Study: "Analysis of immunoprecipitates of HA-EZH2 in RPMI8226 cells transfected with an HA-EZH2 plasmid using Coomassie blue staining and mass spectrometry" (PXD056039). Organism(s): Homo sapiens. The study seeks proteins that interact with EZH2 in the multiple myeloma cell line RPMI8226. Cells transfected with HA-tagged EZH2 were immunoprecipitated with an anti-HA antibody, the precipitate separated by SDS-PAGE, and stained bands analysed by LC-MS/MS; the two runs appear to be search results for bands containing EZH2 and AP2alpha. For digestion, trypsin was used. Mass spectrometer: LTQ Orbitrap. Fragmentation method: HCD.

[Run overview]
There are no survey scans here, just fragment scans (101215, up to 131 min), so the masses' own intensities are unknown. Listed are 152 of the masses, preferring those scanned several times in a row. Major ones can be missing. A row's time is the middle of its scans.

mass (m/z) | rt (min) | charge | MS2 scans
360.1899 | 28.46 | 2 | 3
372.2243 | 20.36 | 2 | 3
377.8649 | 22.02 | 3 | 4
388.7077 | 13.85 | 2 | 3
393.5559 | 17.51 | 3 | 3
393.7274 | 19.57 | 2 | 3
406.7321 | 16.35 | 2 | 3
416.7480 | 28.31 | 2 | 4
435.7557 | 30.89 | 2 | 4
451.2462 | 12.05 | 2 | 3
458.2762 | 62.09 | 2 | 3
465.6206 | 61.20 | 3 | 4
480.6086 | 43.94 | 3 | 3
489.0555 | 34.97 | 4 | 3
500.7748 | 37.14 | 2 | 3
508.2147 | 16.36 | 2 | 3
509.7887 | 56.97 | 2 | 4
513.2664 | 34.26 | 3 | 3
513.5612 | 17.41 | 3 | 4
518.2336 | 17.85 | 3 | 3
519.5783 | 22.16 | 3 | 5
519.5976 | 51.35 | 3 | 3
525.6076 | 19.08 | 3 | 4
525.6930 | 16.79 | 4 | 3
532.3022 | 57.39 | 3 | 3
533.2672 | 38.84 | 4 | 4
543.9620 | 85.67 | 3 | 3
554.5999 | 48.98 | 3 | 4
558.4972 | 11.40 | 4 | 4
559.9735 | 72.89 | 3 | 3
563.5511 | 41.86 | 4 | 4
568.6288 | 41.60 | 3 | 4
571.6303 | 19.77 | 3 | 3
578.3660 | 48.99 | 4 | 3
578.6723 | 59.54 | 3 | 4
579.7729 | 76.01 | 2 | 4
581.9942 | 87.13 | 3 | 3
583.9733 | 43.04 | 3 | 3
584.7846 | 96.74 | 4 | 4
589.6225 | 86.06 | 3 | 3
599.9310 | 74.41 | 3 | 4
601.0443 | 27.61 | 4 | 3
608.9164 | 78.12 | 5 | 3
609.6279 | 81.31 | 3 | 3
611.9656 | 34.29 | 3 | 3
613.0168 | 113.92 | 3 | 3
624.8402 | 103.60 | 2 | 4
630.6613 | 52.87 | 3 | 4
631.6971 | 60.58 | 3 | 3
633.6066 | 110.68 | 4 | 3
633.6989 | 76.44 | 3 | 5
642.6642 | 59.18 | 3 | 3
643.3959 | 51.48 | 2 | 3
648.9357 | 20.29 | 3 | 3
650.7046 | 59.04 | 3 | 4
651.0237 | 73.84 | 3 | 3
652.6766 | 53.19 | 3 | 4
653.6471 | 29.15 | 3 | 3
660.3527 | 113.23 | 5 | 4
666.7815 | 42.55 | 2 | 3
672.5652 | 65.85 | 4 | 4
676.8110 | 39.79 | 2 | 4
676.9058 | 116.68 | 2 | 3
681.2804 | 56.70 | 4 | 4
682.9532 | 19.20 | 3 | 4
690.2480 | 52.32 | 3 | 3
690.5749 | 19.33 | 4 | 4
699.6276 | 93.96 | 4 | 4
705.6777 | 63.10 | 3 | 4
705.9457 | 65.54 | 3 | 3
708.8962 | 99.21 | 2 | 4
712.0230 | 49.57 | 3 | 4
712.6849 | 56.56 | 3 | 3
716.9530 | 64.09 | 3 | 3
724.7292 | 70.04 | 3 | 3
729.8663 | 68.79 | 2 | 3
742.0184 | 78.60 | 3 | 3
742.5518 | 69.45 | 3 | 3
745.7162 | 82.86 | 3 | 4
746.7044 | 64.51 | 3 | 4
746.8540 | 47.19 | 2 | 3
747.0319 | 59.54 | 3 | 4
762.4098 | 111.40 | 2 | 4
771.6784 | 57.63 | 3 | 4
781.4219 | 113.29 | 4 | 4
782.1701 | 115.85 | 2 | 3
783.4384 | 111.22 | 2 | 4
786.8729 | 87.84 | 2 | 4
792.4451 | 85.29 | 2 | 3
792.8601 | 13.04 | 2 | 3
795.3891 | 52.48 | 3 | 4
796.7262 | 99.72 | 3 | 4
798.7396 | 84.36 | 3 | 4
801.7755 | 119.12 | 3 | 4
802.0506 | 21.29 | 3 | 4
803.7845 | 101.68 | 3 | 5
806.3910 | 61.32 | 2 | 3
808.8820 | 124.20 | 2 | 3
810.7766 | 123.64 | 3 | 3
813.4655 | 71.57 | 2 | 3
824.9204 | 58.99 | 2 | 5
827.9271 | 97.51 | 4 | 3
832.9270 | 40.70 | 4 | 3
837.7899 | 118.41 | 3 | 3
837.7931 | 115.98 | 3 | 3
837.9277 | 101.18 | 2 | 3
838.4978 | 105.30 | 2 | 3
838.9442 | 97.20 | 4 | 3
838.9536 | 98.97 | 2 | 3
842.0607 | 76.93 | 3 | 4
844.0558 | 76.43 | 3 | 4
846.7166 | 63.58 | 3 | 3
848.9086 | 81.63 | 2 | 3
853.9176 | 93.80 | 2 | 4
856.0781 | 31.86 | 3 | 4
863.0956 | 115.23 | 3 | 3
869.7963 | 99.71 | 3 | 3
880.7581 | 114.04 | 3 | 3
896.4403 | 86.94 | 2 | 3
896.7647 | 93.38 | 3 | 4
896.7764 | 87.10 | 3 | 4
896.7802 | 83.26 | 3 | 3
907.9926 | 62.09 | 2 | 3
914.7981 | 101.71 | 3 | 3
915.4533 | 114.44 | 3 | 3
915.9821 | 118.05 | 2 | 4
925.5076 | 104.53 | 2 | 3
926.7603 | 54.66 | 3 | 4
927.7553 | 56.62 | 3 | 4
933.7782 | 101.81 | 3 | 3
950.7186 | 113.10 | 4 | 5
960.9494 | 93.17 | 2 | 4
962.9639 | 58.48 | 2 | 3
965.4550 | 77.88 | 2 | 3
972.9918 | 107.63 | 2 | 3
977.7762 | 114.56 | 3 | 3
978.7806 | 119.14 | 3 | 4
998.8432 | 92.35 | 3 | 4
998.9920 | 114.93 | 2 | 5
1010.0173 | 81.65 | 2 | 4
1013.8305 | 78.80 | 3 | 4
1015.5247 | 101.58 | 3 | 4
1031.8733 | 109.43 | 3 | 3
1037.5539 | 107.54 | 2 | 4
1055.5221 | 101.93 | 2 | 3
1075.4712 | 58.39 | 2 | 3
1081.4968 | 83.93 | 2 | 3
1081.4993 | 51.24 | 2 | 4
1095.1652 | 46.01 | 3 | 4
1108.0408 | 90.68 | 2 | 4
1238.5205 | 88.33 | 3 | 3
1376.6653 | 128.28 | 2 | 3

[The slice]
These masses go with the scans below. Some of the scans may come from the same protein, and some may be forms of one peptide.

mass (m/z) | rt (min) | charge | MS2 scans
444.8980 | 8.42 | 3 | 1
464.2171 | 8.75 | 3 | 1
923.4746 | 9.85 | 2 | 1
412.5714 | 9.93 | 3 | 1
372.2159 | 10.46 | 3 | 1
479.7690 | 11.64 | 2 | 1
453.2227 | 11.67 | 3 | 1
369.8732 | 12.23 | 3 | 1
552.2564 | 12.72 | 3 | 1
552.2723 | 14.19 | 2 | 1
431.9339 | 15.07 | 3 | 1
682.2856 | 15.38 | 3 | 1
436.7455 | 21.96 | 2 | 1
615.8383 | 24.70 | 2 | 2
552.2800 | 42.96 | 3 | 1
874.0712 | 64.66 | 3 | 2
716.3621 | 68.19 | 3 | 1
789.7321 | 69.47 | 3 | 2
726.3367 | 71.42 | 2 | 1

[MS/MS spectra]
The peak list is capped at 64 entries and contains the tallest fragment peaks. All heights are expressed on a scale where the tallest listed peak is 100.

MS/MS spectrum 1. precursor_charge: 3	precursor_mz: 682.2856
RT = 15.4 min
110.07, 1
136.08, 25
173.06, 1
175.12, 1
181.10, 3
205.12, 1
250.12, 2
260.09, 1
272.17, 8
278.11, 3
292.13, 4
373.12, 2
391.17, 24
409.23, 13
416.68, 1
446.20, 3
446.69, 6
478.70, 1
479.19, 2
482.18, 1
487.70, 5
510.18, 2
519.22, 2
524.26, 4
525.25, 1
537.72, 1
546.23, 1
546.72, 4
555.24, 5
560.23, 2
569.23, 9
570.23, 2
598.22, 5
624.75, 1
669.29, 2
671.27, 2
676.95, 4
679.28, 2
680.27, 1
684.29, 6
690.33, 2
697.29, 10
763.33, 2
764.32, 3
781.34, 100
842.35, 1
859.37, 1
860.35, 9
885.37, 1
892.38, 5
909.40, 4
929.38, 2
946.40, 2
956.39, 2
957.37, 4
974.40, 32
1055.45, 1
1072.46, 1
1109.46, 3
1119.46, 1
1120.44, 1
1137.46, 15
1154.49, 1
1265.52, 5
Ranking: no peptide assigned

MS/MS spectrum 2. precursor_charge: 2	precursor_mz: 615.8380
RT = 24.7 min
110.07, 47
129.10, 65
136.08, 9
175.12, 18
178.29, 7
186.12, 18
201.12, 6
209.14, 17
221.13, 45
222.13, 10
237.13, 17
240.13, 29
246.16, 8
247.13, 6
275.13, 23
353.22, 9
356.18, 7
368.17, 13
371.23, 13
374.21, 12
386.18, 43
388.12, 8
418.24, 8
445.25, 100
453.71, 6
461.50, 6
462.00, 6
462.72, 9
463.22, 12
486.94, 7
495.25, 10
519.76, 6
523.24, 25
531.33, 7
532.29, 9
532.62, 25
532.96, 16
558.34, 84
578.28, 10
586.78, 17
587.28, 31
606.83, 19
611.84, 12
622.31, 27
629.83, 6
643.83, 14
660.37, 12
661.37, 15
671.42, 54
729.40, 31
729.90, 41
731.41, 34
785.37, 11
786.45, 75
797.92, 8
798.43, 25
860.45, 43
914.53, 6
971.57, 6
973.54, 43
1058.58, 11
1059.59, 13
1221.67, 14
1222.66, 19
Ranking:
- EKLEAELATAR [high, 99%]
Source protein: Angiomotin (AMOT, Q4VCS5)
Interpreted peaks: 175.12 -> y1, 246.16 -> y2, 418.24 -> y4, 531.33 -> y5, 660.37 -> y6, 731.41 -> y7, 860.45 -> y8, 973.54 -> y9, 371.23 -> b3, 240.13 -> b2-H2O, 353.22 -> b3-H2O, 606.83 -> precursor-H2O++

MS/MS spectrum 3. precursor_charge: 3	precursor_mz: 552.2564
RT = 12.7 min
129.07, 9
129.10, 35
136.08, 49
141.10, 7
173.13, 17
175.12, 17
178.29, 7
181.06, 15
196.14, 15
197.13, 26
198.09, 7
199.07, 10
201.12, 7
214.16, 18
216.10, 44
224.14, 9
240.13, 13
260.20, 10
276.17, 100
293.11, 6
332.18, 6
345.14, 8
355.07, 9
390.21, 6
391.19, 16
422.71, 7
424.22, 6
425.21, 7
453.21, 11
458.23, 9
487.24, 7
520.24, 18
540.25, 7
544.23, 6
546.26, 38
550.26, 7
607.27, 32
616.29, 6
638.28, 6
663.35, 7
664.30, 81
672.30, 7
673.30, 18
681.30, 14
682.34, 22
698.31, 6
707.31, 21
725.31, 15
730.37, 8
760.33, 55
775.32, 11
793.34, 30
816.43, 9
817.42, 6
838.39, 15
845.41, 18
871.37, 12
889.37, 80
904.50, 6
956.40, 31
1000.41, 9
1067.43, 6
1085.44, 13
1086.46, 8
Ranking:
- QLAEKEYEGSEDTR [high, 99%]
Source protein: Angiomotin (AMOT, Q4VCS5)
Interpreted peaks: 175.12 -> y1, 276.17 -> y2, 391.19 -> y3, 520.24 -> y4, 607.27 -> y5, 664.30 -> y6, 793.34 -> y7, 956.40 -> y8, 1085.44 -> y9, 707.31 -> y12++, 775.32 -> y7-H2O, 1067.43 -> y9-H2O, 698.31 -> y12-H2O++, 224.14 -> b2-H2O, 424.22 -> b4-H2O, 682.34 -> b6-NH3, 845.41 -> b7-NH3, 422.71 -> b7-H2O++, 487.24 -> b8-H2O++, 681.30 -> b12-H2O++, 214.16 -> a2, 546.26 -> precursor-H2O+++, 293.11 -> internal-EY, 458.23 -> internal-AEKE, 550.26 -> internal-EKEY, 136.08 -> Y immonium

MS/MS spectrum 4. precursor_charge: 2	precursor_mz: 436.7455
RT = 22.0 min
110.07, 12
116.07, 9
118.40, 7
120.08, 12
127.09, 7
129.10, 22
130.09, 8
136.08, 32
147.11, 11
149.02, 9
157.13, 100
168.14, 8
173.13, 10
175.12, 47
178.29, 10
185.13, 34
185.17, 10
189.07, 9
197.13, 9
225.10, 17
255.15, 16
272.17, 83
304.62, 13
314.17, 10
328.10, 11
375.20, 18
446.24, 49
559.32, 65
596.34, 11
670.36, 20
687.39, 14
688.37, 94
Ranking:
- ALELAEAR [high, 99%]
Source protein: TMF-regulated nuclear protein 1 (TRNP1, Q6NT89)
Interpreted peaks: 175.12 -> y1, 375.20 -> y3, 446.24 -> y4, 559.32 -> y5, 688.37 -> y6, 185.13 -> b2, 314.17 -> b3, 670.36 -> y6-H2O, 157.13 -> a2

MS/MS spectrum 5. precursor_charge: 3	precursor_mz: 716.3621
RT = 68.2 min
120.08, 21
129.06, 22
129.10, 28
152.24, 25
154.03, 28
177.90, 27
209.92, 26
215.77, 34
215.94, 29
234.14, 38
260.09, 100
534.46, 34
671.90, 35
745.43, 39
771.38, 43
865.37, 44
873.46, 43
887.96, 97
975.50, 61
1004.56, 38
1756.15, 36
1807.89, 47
Ranking:
- SGDLGDMEPLKGTTPLM[+15.9949]QKI [fairly high, 90%]
Source protein: a variant or close relative of Catenin delta-1 (CTNND1, O60716)
Interpreted peaks: 745.43 -> y6, 1004.56 -> y9, 671.90 -> y12++, 887.96 -> y16++, 260.09 -> b3

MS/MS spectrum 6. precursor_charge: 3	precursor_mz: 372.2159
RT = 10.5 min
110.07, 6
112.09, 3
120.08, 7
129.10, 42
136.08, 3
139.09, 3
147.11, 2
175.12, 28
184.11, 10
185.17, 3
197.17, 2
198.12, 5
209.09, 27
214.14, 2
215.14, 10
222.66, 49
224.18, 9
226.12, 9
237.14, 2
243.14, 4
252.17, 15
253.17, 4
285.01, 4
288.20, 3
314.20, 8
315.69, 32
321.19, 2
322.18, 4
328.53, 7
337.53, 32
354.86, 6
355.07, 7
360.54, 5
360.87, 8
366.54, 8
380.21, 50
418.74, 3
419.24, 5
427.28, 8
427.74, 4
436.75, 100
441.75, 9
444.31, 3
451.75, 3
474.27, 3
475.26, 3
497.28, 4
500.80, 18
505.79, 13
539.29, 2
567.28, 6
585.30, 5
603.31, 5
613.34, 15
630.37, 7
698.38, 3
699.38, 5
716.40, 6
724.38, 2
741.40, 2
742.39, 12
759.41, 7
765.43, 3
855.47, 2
Ranking:
- NKLEGEIRR [high, 99%]
Source protein: Angiomotin (AMOT, Q4VCS5) (or a close relative)
Interpreted peaks: 175.12 -> y1, 444.31 -> y3, 222.66 -> y3++, 630.37 -> y5, 315.69 -> y5++, 759.41 -> y6, 380.21 -> y6++, 436.75 -> y7++, 500.80 -> y8++, 243.14 -> b4++, 314.20 -> y2-NH3, 427.28 -> y3-NH3, 214.14 -> y3-NH3++, 613.34 -> y5-NH3, 741.40 -> y6-H2O, 742.39 -> y6-NH3, 855.47 -> y7-NH3, 427.74 -> y7-H2O++, 226.12 -> b2-NH3, 366.54 -> precursor-NH3+++, 112.09 -> R-NH3 immonium

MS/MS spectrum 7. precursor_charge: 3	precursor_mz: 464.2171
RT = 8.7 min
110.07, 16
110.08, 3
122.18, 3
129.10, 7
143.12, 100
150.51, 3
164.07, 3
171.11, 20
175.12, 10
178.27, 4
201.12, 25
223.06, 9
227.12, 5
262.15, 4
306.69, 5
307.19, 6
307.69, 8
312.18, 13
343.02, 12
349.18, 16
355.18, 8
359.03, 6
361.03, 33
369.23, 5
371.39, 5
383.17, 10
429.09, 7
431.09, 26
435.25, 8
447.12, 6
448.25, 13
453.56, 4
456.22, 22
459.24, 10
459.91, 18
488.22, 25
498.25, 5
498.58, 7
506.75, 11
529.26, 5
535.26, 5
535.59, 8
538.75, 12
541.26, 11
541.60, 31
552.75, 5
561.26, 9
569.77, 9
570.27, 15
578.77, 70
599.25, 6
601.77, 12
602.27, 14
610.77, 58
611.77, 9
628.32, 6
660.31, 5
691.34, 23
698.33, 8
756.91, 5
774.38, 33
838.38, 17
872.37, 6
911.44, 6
Ranking:
- AVGSTHM[+15.9949]NEVSSR [high, 99%]
Source protein: Kinesin-like protein KIF3C (KIF3C, O14782)
Interpreted peaks: 175.12 -> y1, 262.15 -> y2, 349.18 -> y3, 448.25 -> y4, 691.34 -> y6, 838.38 -> y7, 488.22 -> y8++, 538.75 -> y9++, 610.77 -> y11++, 660.31 -> y12++, 171.11 -> b2, 774.38 -> y7-CH4SO, 911.44 -> y8-CH4SO, 456.22 -> y8-CH4SO++, 506.75 -> y9-CH4SO++, 578.77 -> y11-CH4SO++, 601.77 -> y11-H2O++, 535.26 -> b6-H2O, 143.12 -> a2, 383.17 -> internal-GSTH, 110.07 -> H immonium, 602.27 -> y11-H2O++ 13C

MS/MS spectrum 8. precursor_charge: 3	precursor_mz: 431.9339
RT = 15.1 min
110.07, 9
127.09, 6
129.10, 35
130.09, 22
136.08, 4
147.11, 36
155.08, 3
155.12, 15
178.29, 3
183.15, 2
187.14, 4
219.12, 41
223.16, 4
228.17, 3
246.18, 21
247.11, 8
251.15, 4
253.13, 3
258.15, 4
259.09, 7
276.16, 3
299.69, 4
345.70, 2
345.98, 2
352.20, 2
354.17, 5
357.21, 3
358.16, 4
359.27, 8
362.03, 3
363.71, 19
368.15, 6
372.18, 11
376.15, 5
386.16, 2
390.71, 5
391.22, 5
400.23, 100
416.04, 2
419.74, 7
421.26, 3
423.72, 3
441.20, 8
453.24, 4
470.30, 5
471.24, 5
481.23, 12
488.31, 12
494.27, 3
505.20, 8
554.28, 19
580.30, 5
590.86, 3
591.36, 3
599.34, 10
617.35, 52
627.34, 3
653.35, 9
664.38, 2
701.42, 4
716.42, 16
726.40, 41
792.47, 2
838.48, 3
Ranking:
- IKTLHAQIIEK [fairly high, 90%]
Source protein: Angiomotin (AMOT, Q4VCS5)
Interpreted peaks: 147.11 -> y1, 276.16 -> y2, 701.42 -> y6, 838.48 -> y7, 419.74 -> y7++, 590.86 -> y10++, 792.47 -> b7, 129.10 -> y1-H2O, 130.09 -> y1-NH3, 258.15 -> y2-H2O, 110.07 -> H immonium, 591.36 -> y10++ 13C

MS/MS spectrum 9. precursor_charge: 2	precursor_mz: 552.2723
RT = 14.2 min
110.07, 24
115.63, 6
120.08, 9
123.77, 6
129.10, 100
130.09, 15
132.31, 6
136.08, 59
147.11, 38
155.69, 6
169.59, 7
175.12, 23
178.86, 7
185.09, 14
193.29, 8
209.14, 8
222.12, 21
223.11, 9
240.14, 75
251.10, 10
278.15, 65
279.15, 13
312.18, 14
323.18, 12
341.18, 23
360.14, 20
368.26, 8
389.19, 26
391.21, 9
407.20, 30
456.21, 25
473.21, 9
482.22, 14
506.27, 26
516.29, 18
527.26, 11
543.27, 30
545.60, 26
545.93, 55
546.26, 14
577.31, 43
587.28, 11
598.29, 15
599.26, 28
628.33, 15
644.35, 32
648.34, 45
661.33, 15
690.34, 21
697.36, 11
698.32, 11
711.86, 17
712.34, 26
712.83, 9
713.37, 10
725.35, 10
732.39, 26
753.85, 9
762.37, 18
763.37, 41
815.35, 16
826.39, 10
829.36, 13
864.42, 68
Ranking:
- [+27.9949]-IQAGEIGEMK [fairly high, 90%]
Source protein: Y-box-binding protein 3 (YBX3, P16989)
Interpreted peaks: 147.11 -> y1, 278.15 -> y2, 407.20 -> y3, 577.31 -> y5, 763.37 -> y7, 341.18 -> b3, 527.26 -> b5, 697.36 -> b7, 826.39 -> b8, 129.10 -> y1-H2O, 130.09 -> y1-NH3, 389.19 -> y3-H2O, 323.18 -> b3-H2O, 543.27 -> precursor-H2O++

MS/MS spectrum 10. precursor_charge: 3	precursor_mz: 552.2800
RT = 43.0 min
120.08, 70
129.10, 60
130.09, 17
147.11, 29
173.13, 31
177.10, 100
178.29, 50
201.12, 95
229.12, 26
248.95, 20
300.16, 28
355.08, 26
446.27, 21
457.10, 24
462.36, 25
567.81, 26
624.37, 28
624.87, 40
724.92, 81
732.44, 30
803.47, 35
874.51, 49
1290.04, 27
Ranking: unassigned

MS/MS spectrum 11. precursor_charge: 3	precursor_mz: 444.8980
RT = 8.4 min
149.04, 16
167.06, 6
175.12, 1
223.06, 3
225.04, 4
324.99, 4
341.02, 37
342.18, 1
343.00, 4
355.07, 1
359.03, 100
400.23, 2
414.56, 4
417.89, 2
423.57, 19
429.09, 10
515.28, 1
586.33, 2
Ranking:
- M[+15.9949]RTEGRPSVQR [fairly high, 90%]
Source protein: Angiomotin (AMOT, Q4VCS5)
Interpreted peaks: 175.12 -> y1, 586.33 -> y5, 400.23 -> y7++, 515.28 -> y9++, 423.57 -> precursor-CH4SO+++

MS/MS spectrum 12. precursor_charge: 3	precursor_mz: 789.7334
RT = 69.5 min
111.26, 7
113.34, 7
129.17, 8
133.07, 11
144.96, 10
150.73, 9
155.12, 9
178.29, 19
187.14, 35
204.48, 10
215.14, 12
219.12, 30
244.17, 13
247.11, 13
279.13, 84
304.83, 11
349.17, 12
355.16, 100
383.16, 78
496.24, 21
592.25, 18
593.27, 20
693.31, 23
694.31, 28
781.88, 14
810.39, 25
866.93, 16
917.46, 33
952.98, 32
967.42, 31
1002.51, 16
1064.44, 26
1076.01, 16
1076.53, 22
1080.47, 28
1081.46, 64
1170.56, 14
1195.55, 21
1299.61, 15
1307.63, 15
Ranking:
- TIM[+15.9949]VATLGPASHSYDESLSTLR as its M+2 isotope [fairly high, 90%]
Source protein: Kinesin-like protein KIF3C (KIF3C, O14782)
Interpreted peaks: 1170.56 -> y10, 1307.63 -> y11, 781.88 -> y14++, 810.39 -> y15++, 866.93 -> y16++, 917.46 -> y17++, 952.98 -> y18++, 1002.51 -> y19++, 215.14 -> b2, 187.14 -> a2

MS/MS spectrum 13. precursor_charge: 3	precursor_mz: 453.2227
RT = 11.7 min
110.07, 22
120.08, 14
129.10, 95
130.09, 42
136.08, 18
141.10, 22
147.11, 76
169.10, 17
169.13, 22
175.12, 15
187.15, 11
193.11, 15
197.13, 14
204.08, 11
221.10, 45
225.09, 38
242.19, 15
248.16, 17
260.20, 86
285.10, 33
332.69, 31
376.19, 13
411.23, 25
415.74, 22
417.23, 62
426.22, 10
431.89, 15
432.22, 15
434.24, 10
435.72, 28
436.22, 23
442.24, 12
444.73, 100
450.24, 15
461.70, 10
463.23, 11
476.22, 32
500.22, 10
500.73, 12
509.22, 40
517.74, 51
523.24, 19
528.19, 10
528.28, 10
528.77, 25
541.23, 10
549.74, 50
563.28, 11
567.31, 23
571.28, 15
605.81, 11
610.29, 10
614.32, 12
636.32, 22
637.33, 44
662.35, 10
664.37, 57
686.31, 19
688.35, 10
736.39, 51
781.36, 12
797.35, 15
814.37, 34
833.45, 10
Ranking:
- M[+15.9949]HQDEGLRDLK [fairly high, 95%]
Source protein: Angiomotin (AMOT, Q4VCS5)
Interpreted peaks: 147.11 -> y1, 260.20 -> y2, 415.74 -> y7++, 605.81 -> y10++, 285.10 -> b2, 528.19 -> b4, 549.74 -> b9++, 129.10 -> y1-H2O, 130.09 -> y1-NH3, 242.19 -> y2-H2O, 528.28 -> y9-H2O++, 528.77 -> y9-NH3++, 221.10 -> b2-CH4SO, 541.23 -> b9-NH3++, 431.89 -> precursor-CH4SO+++, 442.24 -> internal-GLRD, 110.07 -> H immonium

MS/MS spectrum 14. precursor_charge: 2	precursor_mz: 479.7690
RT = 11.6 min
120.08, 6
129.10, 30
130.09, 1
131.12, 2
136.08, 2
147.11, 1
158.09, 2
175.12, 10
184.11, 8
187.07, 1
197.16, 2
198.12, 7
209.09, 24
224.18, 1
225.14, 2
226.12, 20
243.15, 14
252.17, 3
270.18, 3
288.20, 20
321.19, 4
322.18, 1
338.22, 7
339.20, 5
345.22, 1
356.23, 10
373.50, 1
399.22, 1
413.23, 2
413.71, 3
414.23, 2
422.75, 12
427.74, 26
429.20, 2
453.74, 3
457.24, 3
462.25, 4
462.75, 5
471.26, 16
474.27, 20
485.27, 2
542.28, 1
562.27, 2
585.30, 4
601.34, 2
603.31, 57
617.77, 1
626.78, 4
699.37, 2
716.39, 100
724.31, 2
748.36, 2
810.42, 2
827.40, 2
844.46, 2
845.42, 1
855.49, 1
Against scan 6, this peptide measures about 156.10 Da lighter. Recurring here: scan 6's y1. Shifted by that mass, divided by the ion's charge: that scan's y3 to 288.20 (y2 here), y5 to 474.27 (y4 here), y6 to 603.31 (y5 here), y8++ to 422.75 (y7++ here).
Ranking:
- NKLEGEIR [high, 99%]
Source protein: Angiomotin (AMOT, Q4VCS5) (or a close relative)
Interpreted peaks: 175.12 -> y1, 288.20 -> y2, 474.27 -> y4, 603.31 -> y5, 716.39 -> y6, 422.75 -> y7++, 243.15 -> b2, 356.23 -> b3, 485.27 -> b4, 158.09 -> y1-NH3, 457.24 -> y4-NH3, 585.30 -> y5-H2O, 699.37 -> y6-NH3, 414.23 -> y7-NH3++, 225.14 -> b2-H2O, 226.12 -> b2-NH3, 338.22 -> b3-H2O, 339.20 -> b3-NH3, 471.26 -> precursor-NH3++, 187.07 -> internal-EG, 429.20 -> internal-LEGE

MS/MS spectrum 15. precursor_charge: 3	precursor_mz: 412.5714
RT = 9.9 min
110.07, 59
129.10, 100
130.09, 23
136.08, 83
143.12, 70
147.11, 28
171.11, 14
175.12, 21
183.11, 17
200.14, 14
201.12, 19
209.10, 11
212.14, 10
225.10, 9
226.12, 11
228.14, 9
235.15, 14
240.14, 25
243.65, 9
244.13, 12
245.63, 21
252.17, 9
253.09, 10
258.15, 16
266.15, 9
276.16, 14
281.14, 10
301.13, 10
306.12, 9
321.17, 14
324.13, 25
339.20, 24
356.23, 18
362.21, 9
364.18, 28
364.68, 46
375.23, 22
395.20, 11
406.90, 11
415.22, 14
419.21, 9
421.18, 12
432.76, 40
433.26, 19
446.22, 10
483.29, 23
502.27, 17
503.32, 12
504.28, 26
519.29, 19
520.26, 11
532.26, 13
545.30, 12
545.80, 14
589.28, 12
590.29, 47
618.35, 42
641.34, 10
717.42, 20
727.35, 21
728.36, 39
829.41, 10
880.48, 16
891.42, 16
Ranking:
- KQVYVDKVEK [high, 99%]
Source protein: Angiomotin (AMOT, Q4VCS5)
Interpreted peaks: 147.11 -> y1, 276.16 -> y2, 375.23 -> y3, 503.32 -> y4, 717.42 -> y6, 880.48 -> y7, 356.23 -> b3, 519.29 -> b4, 545.30 -> b9++, 129.10 -> y1-H2O, 130.09 -> y1-NH3, 258.15 -> y2-H2O, 243.65 -> y4-NH3++, 545.80 -> y9-NH3++, 240.14 -> b2-NH3, 339.20 -> b3-NH3, 502.27 -> b4-NH3, 406.90 -> precursor-NH3+++, 362.21 -> internal-VYV, 136.08 -> Y immonium

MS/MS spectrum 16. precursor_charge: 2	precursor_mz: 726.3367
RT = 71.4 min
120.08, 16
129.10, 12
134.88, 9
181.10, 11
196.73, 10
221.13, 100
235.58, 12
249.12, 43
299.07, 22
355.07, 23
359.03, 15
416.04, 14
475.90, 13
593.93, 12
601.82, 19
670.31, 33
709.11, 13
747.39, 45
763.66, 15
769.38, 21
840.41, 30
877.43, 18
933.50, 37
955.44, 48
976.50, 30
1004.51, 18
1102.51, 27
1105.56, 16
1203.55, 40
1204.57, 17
Ranking:
- TFTFDAVYDASSK [high, 99%]
Source protein: Kinesin-like protein KIF3C (KIF3C, O14782)
Interpreted peaks: 670.31 -> y6, 769.38 -> y7, 840.41 -> y8, 955.44 -> y9, 1102.51 -> y10, 1203.55 -> y11, 249.12 -> b2, 129.10 -> y1-H2O, 221.13 -> a2, 120.08 -> F immonium
Apparently also in the isolation window: GKLGVC[+57.0215]FDVPTASVTEIQEK [z=3] - 747.39 -> y6, 877.43 -> b8, 933.50 -> y8, 976.50 -> b9

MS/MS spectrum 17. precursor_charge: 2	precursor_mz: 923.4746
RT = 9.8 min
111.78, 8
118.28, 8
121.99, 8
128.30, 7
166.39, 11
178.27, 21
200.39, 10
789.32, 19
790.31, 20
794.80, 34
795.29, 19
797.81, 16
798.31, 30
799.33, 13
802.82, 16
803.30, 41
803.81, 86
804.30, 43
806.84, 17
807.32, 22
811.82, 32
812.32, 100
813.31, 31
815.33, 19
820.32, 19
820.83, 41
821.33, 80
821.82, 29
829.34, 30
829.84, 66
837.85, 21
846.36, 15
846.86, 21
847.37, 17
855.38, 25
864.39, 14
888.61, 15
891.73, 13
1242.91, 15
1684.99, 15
Ranking: unknown

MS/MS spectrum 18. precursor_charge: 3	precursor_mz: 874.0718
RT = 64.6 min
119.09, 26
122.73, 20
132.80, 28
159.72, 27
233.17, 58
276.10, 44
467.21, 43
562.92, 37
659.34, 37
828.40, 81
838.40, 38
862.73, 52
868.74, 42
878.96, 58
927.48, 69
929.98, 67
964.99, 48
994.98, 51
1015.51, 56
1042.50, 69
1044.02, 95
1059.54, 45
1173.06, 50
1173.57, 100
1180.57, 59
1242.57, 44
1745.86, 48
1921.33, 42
Ranking:
- M[+15.9949]QNNEELPTYEEAKVQSQYFR [fairly high, 90%]
Source protein: Angiomotin (AMOT, Q4VCS5)
Interpreted peaks: 828.40 -> y6, 927.48 -> y7, 1745.86 -> y14, 929.98 -> y15++, 1173.06 -> y19++, 276.10 -> b2, 1173.57 -> y19++ 13C

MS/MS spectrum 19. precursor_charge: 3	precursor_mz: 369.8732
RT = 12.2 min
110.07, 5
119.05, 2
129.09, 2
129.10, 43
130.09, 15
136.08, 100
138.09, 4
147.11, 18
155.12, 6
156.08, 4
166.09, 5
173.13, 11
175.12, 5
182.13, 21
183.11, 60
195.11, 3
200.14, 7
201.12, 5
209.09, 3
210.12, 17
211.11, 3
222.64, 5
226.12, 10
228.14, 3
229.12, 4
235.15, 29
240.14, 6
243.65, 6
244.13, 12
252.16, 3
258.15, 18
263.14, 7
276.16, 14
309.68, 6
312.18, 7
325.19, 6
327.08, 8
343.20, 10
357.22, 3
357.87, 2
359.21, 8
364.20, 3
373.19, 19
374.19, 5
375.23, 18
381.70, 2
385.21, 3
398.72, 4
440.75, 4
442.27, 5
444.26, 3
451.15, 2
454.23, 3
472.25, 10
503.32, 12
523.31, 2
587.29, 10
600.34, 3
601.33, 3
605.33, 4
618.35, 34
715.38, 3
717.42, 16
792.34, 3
Against scan 15, this peptide measures about 128.09 Da lighter. The peaks in common include scan 15's y1, y2, y3, y4 and y6. Shifted by that mass: scan 15's b3 to 228.14 (b2 here).
Ranking:
- QVYVDKVEK [high, 99%]
Source protein: Angiomotin (AMOT, Q4VCS5)
Interpreted peaks: 147.11 -> y1, 276.16 -> y2, 375.23 -> y3, 503.32 -> y4, 252.16 -> y4++, 618.35 -> y5, 309.68 -> y5++, 717.42 -> y6, 359.21 -> y6++, 440.75 -> y7++, 228.14 -> b2, 129.10 -> y1-H2O, 130.09 -> y1-NH3, 258.15 -> y2-H2O, 357.22 -> y3-H2O, 243.65 -> y4-NH3++, 600.34 -> y5-H2O, 601.33 -> y5-NH3, 210.12 -> b2-H2O, 211.11 -> b2-NH3, 373.19 -> b3-H2O, 587.29 -> b5-H2O, 715.38 -> b6-H2O, 200.14 -> a2, 201.12 -> internal-VE-CO, 229.12 -> internal-VE, 235.15 -> internal-VY-CO, 244.13 -> internal-DK, 263.14 -> internal-VY, 343.20 -> internal-VDK, 442.27 -> internal-VDKV, 136.08 -> Y immonium

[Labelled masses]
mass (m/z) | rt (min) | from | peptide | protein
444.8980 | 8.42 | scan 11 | M[+15.9949]RTEGRPSVQR | AMOT
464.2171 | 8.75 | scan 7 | AVGSTHM[+15.9949]NEVSSR | KIF3C
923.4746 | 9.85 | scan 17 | no label | -
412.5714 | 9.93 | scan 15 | KQVYVDKVEK | AMOT
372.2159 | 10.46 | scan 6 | NKLEGEIRR | AMOT (or a close relative)
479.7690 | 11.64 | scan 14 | NKLEGEIR | AMOT (or a close relative)
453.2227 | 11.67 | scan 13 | M[+15.9949]HQDEGLRDLK | AMOT
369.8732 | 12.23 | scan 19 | QVYVDKVEK | AMOT
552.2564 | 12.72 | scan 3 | QLAEKEYEGSEDTR | AMOT
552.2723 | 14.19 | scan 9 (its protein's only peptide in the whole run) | [+27.9949]-IQAGEIGEMK | YBX3 (rests on one peptide)
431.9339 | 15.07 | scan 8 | IKTLHAQIIEK | AMOT
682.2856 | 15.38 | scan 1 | no label | -
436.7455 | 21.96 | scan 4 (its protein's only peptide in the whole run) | ALELAEAR | TRNP1 (rests on one peptide)
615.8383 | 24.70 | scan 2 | EKLEAELATAR | AMOT
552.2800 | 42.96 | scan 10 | no label | -
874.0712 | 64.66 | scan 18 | M[+15.9949]QNNEELPTYEEAKVQSQYFR | AMOT
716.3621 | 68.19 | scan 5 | SGDLGDMEPLKGTTPLM[+15.9949]QKI | a variant or close relative of CTNND1
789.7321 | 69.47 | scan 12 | TIM[+15.9949]VATLGPASHSYDESLSTLR as its M+2 isotope | KIF3C
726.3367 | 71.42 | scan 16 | TFTFDAVYDASSK | KIF3C

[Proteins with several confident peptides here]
- Scans 2, 3, 6, 8, 11, 13, 14, 15, 18 and 19: 10 peptides of Angiomotin (AMOT, Q4VCS5). These scans cover residues 100-120, 141-151, 157-167, 495-503, 521-534, 552-562, 596-605 and 748-758 of its 1084 residues. 2 of the peptides could also come from a close relative.
- Scans 7, 12 and 16: 3 peptides of Kinesin-like protein KIF3C (KIF3C, O14782). These scans cover residues 57-69, 203-215 and 336-357 of its 793 residues.